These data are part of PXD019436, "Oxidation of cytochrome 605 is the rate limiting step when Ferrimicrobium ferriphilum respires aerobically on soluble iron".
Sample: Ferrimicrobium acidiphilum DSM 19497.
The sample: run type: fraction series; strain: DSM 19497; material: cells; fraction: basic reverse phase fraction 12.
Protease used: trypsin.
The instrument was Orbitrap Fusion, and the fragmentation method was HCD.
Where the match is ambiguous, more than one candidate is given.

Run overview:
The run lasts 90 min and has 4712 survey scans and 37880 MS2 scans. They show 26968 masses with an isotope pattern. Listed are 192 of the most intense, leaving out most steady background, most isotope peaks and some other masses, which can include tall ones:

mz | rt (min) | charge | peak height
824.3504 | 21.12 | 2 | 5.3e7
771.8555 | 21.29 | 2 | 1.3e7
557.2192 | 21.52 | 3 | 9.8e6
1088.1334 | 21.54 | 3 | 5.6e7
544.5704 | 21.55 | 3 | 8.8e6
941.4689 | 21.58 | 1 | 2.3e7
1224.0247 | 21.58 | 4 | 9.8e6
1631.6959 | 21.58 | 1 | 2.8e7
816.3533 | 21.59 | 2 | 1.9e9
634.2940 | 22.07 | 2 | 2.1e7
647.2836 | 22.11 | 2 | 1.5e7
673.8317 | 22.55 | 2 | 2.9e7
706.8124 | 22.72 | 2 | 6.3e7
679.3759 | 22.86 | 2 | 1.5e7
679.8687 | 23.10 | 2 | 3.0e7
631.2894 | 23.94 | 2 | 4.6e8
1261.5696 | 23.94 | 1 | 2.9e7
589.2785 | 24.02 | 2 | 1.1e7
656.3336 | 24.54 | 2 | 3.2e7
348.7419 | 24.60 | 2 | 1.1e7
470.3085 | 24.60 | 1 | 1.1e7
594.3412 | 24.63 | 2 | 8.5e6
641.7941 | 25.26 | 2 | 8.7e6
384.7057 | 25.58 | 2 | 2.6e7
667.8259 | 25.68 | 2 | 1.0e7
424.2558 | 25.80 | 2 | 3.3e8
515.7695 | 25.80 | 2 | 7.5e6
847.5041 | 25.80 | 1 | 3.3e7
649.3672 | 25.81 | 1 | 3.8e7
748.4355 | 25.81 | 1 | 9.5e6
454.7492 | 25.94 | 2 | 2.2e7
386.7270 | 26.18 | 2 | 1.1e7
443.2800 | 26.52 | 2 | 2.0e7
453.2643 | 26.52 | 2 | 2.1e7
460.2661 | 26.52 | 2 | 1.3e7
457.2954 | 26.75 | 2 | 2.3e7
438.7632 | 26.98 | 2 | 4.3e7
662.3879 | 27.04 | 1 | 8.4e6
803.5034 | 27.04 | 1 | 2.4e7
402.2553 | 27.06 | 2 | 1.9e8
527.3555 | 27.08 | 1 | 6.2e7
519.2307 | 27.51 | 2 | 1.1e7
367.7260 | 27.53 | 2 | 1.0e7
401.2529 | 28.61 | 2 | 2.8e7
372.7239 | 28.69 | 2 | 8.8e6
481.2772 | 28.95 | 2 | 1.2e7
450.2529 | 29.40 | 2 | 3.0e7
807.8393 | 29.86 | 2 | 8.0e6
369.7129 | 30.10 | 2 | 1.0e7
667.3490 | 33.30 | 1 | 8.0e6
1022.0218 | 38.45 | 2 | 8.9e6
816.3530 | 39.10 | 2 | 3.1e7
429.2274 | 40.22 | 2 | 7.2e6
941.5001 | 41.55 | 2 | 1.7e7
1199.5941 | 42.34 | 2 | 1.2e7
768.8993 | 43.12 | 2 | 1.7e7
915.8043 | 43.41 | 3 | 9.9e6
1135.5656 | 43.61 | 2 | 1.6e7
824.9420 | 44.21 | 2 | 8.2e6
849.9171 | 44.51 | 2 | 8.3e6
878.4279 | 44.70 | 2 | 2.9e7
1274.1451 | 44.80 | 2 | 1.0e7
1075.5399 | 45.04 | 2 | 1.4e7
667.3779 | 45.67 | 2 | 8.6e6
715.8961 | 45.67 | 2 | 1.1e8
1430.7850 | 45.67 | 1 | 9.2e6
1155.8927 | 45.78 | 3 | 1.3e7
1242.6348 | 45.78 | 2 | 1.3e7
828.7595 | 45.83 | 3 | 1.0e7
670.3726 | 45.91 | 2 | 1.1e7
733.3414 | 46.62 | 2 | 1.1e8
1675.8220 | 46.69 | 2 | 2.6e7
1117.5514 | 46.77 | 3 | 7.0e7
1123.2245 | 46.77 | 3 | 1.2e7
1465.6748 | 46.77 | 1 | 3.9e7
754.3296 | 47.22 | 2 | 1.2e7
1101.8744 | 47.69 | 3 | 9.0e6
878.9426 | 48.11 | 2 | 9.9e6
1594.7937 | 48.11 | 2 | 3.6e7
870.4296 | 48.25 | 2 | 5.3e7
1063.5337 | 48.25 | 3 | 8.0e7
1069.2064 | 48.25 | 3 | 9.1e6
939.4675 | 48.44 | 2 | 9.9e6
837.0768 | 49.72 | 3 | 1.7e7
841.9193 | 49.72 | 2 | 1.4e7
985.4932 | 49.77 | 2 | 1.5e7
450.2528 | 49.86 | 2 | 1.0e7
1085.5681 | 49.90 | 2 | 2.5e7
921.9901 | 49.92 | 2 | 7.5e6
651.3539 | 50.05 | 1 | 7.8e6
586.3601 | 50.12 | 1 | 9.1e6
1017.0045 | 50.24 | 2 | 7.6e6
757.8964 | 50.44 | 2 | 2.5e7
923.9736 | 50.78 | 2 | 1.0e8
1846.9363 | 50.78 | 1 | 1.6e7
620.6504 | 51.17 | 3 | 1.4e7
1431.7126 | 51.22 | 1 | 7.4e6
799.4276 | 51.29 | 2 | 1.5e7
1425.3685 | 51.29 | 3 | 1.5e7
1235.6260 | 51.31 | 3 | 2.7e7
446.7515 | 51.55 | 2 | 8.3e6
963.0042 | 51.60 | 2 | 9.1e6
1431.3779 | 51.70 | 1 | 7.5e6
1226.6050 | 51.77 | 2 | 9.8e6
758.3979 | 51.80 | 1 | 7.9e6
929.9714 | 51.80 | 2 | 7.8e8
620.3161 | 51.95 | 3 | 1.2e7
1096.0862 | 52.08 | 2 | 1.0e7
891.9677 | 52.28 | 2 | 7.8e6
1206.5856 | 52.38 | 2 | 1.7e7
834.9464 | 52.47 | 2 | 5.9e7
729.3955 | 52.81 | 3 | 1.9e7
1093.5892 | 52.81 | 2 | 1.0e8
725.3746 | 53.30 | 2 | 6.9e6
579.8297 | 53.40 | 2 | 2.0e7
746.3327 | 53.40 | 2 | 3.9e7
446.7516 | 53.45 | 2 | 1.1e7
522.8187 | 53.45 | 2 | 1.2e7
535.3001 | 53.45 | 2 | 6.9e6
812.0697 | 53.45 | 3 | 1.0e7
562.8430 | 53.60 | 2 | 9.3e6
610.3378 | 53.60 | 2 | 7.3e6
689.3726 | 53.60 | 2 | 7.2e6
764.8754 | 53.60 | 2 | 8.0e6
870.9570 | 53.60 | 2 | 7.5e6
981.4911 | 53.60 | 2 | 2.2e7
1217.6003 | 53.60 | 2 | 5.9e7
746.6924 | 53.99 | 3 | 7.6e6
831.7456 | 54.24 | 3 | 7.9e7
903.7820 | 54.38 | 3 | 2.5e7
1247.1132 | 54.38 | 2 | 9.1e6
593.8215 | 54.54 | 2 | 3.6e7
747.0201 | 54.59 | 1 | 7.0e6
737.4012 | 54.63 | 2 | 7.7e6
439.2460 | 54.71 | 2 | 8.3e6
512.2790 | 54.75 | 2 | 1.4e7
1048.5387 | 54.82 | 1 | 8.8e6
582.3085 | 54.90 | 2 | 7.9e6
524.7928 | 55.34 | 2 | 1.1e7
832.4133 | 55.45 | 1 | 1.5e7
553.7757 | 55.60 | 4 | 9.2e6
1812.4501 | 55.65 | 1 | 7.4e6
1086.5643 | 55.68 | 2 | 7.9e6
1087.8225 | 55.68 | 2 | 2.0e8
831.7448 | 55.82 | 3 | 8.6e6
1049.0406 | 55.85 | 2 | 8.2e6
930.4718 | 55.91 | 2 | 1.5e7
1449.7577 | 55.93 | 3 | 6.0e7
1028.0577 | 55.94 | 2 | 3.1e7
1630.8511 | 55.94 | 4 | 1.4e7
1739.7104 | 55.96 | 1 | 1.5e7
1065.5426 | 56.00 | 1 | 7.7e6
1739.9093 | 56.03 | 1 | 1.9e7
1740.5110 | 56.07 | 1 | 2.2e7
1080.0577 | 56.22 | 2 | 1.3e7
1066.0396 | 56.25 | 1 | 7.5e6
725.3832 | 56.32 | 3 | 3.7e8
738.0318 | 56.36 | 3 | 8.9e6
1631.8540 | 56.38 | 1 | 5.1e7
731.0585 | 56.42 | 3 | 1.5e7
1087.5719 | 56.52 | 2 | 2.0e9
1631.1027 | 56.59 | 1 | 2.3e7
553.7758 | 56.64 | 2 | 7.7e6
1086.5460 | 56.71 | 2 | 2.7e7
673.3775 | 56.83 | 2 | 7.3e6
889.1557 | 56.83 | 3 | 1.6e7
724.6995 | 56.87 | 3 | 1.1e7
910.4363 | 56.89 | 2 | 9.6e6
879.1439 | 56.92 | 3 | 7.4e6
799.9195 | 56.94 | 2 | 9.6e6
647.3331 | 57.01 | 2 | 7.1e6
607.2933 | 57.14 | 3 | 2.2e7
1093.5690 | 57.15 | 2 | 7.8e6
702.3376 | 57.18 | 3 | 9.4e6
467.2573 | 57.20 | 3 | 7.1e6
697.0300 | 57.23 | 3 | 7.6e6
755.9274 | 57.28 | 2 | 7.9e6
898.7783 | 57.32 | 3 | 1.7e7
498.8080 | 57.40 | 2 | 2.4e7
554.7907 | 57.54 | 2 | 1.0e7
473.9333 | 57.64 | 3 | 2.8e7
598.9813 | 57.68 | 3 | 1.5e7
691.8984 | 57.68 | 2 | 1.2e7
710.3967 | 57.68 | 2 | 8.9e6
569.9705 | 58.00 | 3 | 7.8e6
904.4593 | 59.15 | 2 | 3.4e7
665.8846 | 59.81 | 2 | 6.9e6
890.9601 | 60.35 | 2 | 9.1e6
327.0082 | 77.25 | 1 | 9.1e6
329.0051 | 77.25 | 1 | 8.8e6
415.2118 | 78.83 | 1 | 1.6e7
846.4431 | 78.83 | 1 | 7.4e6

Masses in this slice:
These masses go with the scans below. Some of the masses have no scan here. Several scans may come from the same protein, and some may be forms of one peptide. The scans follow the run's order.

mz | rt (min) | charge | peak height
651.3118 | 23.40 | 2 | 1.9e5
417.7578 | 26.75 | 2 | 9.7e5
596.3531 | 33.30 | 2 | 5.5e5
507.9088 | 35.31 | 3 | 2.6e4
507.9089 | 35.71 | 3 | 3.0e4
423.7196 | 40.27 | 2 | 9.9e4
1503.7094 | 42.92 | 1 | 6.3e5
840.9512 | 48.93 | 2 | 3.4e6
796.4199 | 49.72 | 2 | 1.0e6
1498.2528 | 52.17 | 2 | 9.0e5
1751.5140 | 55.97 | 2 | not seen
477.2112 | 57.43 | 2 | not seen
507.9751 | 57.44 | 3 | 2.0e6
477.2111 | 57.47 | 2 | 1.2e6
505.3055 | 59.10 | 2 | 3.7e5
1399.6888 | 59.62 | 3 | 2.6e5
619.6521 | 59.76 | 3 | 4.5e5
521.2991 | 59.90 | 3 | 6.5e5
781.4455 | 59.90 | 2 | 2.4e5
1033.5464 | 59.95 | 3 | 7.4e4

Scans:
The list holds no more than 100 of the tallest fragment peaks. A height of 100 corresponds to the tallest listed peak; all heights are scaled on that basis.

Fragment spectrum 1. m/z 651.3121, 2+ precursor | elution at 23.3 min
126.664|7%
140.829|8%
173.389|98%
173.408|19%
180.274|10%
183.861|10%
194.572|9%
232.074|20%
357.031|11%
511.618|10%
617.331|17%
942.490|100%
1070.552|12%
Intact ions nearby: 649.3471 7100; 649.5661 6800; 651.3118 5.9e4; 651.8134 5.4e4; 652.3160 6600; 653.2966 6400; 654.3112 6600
Peak assignments: 232.074: b2, 617.331: y5, 942.490: y8, 1070.552: y9
Ranking:
  AC[Carbamidomethyl]QPVEAEREL, 0.90

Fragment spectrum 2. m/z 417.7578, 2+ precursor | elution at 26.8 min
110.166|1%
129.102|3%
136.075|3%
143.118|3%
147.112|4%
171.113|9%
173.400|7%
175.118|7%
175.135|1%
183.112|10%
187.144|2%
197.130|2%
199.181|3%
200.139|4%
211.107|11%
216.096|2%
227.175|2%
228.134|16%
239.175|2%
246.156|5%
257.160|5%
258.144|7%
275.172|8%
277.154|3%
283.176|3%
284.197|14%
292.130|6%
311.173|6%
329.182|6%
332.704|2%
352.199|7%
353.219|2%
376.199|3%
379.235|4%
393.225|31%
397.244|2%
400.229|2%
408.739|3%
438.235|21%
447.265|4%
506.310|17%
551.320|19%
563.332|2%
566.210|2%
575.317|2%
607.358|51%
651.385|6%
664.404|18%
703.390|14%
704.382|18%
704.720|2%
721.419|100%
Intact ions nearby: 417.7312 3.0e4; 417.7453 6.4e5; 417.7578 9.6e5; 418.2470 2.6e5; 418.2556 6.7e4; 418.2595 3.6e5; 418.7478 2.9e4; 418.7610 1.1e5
Peak assignments: 129.102: y1-18, 136.075: Imm-Y, 143.118: a2, 147.112: y1, 171.113: b2, 199.181: LL-28 internal, 227.175: LL internal, 257.160: y2-18, 258.144: y2-17, 275.172: y2, 277.154: LY internal, 284.197: b3, 292.130: YQ internal, 332.704: y5^2, 438.235: y3, 551.320: y4, 664.404: y5, 721.419: y6
Ranking:
  IGLLYQK, 0.99
Probably mixed in: LNTLFAR (2+, m/z 417.75): 175.118: y1, 228.134: b2, 246.156: y2, 329.182: b3, 393.225: y3, 506.310: y4, 607.358: y5

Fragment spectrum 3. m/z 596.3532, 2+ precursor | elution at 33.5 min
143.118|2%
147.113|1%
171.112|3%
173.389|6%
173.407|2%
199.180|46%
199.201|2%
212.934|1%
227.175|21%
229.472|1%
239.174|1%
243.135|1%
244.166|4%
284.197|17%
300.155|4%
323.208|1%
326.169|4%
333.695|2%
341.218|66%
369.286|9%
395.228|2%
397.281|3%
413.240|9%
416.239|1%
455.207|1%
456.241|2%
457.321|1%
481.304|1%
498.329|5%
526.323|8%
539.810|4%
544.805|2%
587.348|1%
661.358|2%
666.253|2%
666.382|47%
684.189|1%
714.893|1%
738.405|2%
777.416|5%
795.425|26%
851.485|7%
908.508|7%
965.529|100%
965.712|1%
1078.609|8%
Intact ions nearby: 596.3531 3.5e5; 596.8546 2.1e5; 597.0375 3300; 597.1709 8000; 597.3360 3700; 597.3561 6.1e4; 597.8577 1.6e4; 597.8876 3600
Peak assignments: 143.118: LG-28 internal, 147.113: y1, 171.112: LG internal, 199.180: a2, 227.175: b2, 243.135: LE internal, 244.166: y2, 284.197: b3, 300.155: GLE internal, 323.208: y3-18, 326.169: PID internal, 333.695: y6^2, 341.218: y3, 369.286: a4, 397.281: b4, 413.240: LGLE internal, 456.241: y4, 498.329: a5, 526.323: b5, 539.810: y10^2, 587.348: precursor-18^2, 666.382: y6, 777.416: y7-18, 795.425: y7, 851.485: b8, 908.508: y8, 965.529: y9, 1078.609: y10
Ranking:
  LLGLEPIDPPK, 0.99

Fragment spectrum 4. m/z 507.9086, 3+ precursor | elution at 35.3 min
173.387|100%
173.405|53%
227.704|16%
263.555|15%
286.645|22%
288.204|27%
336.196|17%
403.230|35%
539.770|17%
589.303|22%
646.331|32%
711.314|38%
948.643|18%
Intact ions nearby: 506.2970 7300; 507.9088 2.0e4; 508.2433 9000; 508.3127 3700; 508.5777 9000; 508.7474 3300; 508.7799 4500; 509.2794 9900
Peak assignments: 286.645: y4-17^2, 288.204: y2, 403.230: y3, 589.303: y4, 646.331: y5, 711.314: b6-18
Ranking:
  EFLHDSFGWDIR, 0.90

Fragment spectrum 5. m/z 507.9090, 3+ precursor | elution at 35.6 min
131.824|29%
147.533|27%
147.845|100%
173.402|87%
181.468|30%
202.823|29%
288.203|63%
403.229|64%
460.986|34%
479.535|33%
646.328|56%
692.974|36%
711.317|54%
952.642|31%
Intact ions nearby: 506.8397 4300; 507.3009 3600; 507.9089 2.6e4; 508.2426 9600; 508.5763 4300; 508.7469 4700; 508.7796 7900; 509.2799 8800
The same precursor as scan 4 and at about the same time. Recurring here: scan 4's y2, y3 and y5.
Peak assignments: 288.203: y2, 403.229: y3, 646.328: y5, 711.317: b6-18
Ranking:
  EFLHDSFGWDIR, 0.90

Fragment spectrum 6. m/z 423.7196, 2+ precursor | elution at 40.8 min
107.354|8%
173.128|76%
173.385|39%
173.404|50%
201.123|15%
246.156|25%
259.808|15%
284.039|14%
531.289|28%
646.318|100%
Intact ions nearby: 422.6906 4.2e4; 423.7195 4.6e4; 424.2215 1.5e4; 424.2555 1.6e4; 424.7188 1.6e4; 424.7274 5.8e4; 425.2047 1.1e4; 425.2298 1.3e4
Peak assignments: 173.128: a2, 201.123: b2, 246.156: y2, 531.289: y5, 646.318: y6
Ranking:
  TVDVADAR, 0.90

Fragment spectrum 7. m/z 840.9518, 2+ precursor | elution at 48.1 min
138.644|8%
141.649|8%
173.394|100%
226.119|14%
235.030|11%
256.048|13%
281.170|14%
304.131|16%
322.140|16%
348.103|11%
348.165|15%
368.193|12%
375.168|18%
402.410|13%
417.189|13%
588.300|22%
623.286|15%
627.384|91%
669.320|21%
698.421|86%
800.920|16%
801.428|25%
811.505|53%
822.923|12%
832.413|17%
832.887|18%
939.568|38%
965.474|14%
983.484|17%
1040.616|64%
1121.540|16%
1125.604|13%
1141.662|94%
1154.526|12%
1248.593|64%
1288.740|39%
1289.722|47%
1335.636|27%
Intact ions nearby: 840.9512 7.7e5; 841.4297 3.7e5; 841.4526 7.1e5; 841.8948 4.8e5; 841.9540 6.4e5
Peak assignments: 304.131: b3-18, 322.140: b3, 368.193: APAQ internal, 375.168: b4-18, 623.286: b6-18, 627.384: y6, 698.421: y7, 811.505: y8, 939.568: y9, 965.474: b9-18, 983.484: b9, 1040.616: y10, 1141.662: y11, 1288.740: y12
Ranking:
  YGTAFTTQLAPAQALK, 0.99

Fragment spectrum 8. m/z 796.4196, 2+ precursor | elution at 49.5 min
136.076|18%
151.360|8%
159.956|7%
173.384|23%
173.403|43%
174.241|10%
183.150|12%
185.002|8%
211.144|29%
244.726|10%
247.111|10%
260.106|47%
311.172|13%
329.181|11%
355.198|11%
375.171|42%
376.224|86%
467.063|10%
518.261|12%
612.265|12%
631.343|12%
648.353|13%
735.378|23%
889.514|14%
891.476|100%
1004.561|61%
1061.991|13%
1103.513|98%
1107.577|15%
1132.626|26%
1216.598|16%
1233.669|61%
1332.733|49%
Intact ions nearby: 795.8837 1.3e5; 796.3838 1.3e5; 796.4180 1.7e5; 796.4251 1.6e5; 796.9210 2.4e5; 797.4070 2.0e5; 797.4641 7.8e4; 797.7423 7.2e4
Peak assignments: 260.106: b2, 311.172: QVT-18 internal, 329.181: QVT internal, 648.353: y5, 735.378: y6, 891.476: y8, 1004.561: y9, 1132.626: y10, 1233.669: y11, 1332.733: y12
Ranking:
  MQVTQLGVSTMQLR, 0.99

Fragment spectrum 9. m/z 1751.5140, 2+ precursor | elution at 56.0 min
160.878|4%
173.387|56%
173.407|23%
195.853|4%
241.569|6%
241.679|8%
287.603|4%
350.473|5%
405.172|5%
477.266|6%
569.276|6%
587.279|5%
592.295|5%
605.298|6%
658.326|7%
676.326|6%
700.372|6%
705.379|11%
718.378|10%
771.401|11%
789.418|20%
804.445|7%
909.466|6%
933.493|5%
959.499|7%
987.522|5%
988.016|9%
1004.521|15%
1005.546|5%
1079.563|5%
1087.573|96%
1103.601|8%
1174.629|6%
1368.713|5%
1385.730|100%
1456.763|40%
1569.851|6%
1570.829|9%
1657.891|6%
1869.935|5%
Peak assignments: -
Ranking: no peptide assigned

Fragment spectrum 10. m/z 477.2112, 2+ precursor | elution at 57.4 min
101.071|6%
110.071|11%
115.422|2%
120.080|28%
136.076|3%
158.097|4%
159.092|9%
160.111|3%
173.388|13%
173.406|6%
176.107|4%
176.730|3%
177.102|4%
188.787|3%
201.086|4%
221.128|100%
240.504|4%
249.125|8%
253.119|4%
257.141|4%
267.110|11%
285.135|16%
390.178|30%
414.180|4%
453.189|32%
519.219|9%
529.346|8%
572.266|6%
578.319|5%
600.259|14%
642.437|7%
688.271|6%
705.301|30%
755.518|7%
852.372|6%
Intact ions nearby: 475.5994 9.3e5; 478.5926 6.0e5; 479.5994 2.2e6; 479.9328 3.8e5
Peak assignments: 110.071: Imm-H, 120.080: Imm-F, 159.092: Imm-W, 221.128: a2, 249.125: b2, 253.119: y2, 257.141: HF-28 internal, 267.110: EH internal, 285.135: HF internal, 390.178: y3, 414.180: EHF internal, 453.189: WEH internal, 519.219: y4, 600.259: FWEH internal, 705.301: y5, 852.372: y6
Ranking:
  TFWEHFS, 0.99

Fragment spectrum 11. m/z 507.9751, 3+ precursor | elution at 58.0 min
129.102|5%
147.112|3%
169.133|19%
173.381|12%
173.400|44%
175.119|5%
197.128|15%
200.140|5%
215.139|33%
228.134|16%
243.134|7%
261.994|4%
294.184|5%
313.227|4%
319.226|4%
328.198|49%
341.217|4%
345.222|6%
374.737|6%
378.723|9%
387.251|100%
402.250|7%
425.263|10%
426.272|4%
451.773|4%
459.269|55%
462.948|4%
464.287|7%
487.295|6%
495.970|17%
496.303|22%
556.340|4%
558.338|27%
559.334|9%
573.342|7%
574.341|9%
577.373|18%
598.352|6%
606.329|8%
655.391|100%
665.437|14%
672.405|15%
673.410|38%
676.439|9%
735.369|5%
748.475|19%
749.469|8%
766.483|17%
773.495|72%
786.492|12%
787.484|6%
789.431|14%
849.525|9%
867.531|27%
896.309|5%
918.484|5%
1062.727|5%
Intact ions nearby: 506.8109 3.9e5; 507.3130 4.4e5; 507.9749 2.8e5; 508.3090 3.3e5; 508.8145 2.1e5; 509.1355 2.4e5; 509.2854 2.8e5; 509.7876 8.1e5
Peak assignments: 129.102: a2, 175.119: y1, 228.134: GGI internal, 328.198: y7^2, 345.222: y3, 374.737: b8-18^2, 378.723: y8^2, 402.250: y4, 425.263: b9-18^2, 459.269: y5, 558.338: y6, 655.391: y7, 665.437: b7, 748.475: b8-18, 766.483: b8, 849.525: b9-18, 867.531: b9
Ranking:
  VGIKGPLTTPVGGGIR, 0.99

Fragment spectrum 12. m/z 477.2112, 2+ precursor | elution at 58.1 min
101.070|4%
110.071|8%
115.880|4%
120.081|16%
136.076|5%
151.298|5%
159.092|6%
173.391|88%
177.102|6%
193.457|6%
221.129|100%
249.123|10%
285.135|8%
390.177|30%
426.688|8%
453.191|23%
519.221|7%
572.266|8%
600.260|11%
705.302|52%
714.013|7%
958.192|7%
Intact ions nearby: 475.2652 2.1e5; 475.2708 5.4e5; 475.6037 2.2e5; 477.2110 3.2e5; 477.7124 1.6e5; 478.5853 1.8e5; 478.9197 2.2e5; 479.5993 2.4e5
The same precursor as scan 10. The peaks in common include that scan's b2, y3, y4 and y5.
Peak assignments: 110.071: Imm-H, 120.081: Imm-F, 159.092: Imm-W, 221.129: a2, 249.123: b2, 285.135: HF internal, 390.177: y3, 426.688: y6^2, 453.191: WEH internal, 519.221: y4, 600.260: FWEH internal, 705.302: y5
Ranking:
  TFWEHFS, 0.98

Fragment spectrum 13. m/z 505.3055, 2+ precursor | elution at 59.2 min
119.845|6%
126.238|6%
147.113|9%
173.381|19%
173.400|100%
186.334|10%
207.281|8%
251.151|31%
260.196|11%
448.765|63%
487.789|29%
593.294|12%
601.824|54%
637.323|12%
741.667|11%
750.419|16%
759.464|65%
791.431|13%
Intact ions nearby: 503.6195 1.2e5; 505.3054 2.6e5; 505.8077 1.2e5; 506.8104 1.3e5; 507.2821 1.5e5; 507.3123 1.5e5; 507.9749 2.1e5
Peak assignments: 147.113: y1, 251.151: b2, 260.196: y2, 448.765: y8^2, 637.323: b6, 750.419: b7, 759.464: y7
Ranking:
  LHGLDTILK, 0.99

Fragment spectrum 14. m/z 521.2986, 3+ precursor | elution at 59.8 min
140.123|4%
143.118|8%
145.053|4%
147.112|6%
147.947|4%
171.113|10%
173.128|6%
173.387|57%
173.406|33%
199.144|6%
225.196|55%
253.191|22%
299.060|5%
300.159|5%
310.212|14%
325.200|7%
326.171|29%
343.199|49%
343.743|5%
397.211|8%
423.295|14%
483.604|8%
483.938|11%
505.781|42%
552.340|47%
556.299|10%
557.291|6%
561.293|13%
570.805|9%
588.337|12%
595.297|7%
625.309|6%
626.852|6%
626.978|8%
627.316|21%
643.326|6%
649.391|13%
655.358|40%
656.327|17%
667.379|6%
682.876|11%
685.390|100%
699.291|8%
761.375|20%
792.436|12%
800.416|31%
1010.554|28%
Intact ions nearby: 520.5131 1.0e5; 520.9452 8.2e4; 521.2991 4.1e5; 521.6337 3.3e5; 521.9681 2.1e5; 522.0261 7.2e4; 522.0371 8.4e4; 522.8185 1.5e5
Peak assignments: 143.118: LG-28 internal, 147.112: y1, 171.113: LG internal, 225.196: a2, 253.191: b2, 300.159: GLE internal, 310.212: b3, 326.171: PID internal, 343.199: y6^2, 397.211: GLEP internal, 423.295: b4, 505.781: y9^2, 552.340: b5, 561.293: y10-18^2, 588.337: y5, 626.852: y11^2, 649.391: b6, 655.358: y12^2, 667.379: y6-18, 685.390: y6, 800.416: y7, 1010.554: y9
Ranking:
  [Delta:H(2)C(2)]-LLGLEPIDPPKSEK, 0.85

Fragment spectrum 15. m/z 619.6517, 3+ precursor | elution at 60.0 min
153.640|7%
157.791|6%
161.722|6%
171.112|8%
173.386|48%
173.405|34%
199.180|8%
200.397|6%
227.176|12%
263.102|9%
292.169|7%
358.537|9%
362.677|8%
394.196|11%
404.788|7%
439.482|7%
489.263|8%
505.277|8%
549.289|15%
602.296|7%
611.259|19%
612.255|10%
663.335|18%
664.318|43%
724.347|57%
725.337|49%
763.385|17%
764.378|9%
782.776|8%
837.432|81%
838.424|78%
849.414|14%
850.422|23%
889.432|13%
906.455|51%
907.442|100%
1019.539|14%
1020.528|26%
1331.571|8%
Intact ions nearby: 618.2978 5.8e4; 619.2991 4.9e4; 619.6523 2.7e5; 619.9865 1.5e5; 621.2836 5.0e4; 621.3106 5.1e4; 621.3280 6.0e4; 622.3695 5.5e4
Peak assignments: 171.112: LG internal, 199.180: LL-28 internal, 227.176: LL internal, 362.677: b6^2, 549.289: y5, 611.259: b5, 664.318: y6, 724.347: b6, 763.385: y7, 837.432: b7, 850.422: y8, 889.432: y9-18, 907.442: y9, 1020.528: y10
Ranking:
  IHNMDLLLGSVN[Deamidated]SDLSK, 0.98

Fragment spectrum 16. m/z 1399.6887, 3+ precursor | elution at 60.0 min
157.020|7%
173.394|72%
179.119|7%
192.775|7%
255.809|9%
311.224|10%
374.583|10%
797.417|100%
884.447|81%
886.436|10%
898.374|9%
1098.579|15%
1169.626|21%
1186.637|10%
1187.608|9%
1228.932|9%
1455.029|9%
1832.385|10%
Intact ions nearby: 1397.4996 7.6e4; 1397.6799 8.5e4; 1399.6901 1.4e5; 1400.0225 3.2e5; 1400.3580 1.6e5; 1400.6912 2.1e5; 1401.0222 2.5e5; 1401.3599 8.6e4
Peak assignments: 797.417: y7, 884.447: y8, 1098.579: y10, 1169.626: y11, 1187.608: y22^2
Ranking:
  QLSTATTILQQDEAYC[Carbamidomethyl]TLAVN[Deamidated]SDLYNLATLSPPNDLNK, 0.20
  QLSTATTILQQDEAYC[Carbamidomethyl]TLAVNSDLYN[Deamidated]LATLSPPNDLNK, 0.15
  QLSTATTILQ[Deamidated]QDEAYC[Carbamidomethyl]TLAVNSDLYNLATLSPPNDLNK, 0.10
  QLSTATTILQQ[Deamidated]DEAYC[Carbamidomethyl]TLAVNSDLYNLATLSPPNDLNK, 0.05

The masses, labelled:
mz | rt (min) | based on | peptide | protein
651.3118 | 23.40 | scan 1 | AC[Carbamidomethyl]QPVEAEREL | SEC-C motif protein (A0A0D8FU32)
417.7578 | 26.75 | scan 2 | IGLLYQK | SEC-C motif protein (A0A0D8FU32)
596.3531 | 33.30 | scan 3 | LLGLEPIDPPK | ctaD2
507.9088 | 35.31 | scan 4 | EFLHDSFGWDIR | icd2
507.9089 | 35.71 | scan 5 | EFLHDSFGWDIR | icd2
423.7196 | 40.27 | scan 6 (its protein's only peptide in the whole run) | TVDVADAR | gpr4 (rests on one peptide)
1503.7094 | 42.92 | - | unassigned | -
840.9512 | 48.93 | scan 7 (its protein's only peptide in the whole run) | YGTAFTTQLAPAQALK | Cysteine-rich secretory protein family protein (A0A0D8FV72) (rests on one peptide)
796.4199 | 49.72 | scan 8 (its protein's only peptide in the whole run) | MQVTQLGVSTMQLR | mscM (rests on one peptide)
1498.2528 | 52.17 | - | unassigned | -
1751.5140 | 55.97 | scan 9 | unassigned | -
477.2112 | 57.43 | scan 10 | TFWEHFS | ctaD2
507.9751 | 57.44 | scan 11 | VGIKGPLTTPVGGGIR | icd2
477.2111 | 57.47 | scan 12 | TFWEHFS | ctaD2
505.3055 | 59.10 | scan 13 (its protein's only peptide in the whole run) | LHGLDTILK | Peptidase family S51 (A0A0D8FXJ7) (rests on one peptide)
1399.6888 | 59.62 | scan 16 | QLSTATTILQQDEAYC[Carbamidomethyl]TLAVN[Deamidated]SDLYNLATLSPPNDLNK (only a guess) | Uncharacterized protein (A0A0D8FRP0), if the peptide is right
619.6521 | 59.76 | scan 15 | IHNMDLLLGSVN[Deamidated]SDLSK | Uncharacterized protein (A0A0D8FRP0)
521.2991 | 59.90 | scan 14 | [Delta:H(2)C(2)]-LLGLEPIDPPKSEK | ctaD2
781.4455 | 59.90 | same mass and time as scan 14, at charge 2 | [Delta:H(2)C(2)]-LLGLEPIDPPKSEK | ctaD2
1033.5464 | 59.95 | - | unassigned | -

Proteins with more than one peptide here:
- Scans 1 and 2: 2 peptides of SEC-C motif protein (FEAC_18260, A0A0D8FU32). These scans cover residues 354-364 and 454-460 of its 837 residues.
- Scans 3, 10, 12 and 14: 3 peptides of Cytochrome c oxidase subunit 1 (ctaD2, A0A0D8FS82). These scans cover residues 96-109 and 111-117 of its 649 residues.
- Scans 4, 5 and 11: 2 peptides of Isocitrate dehydrogenase [NADP] (icd2, A0A0D8FUQ2). These scans cover residues 84-99 and 164-175 of its 398 residues.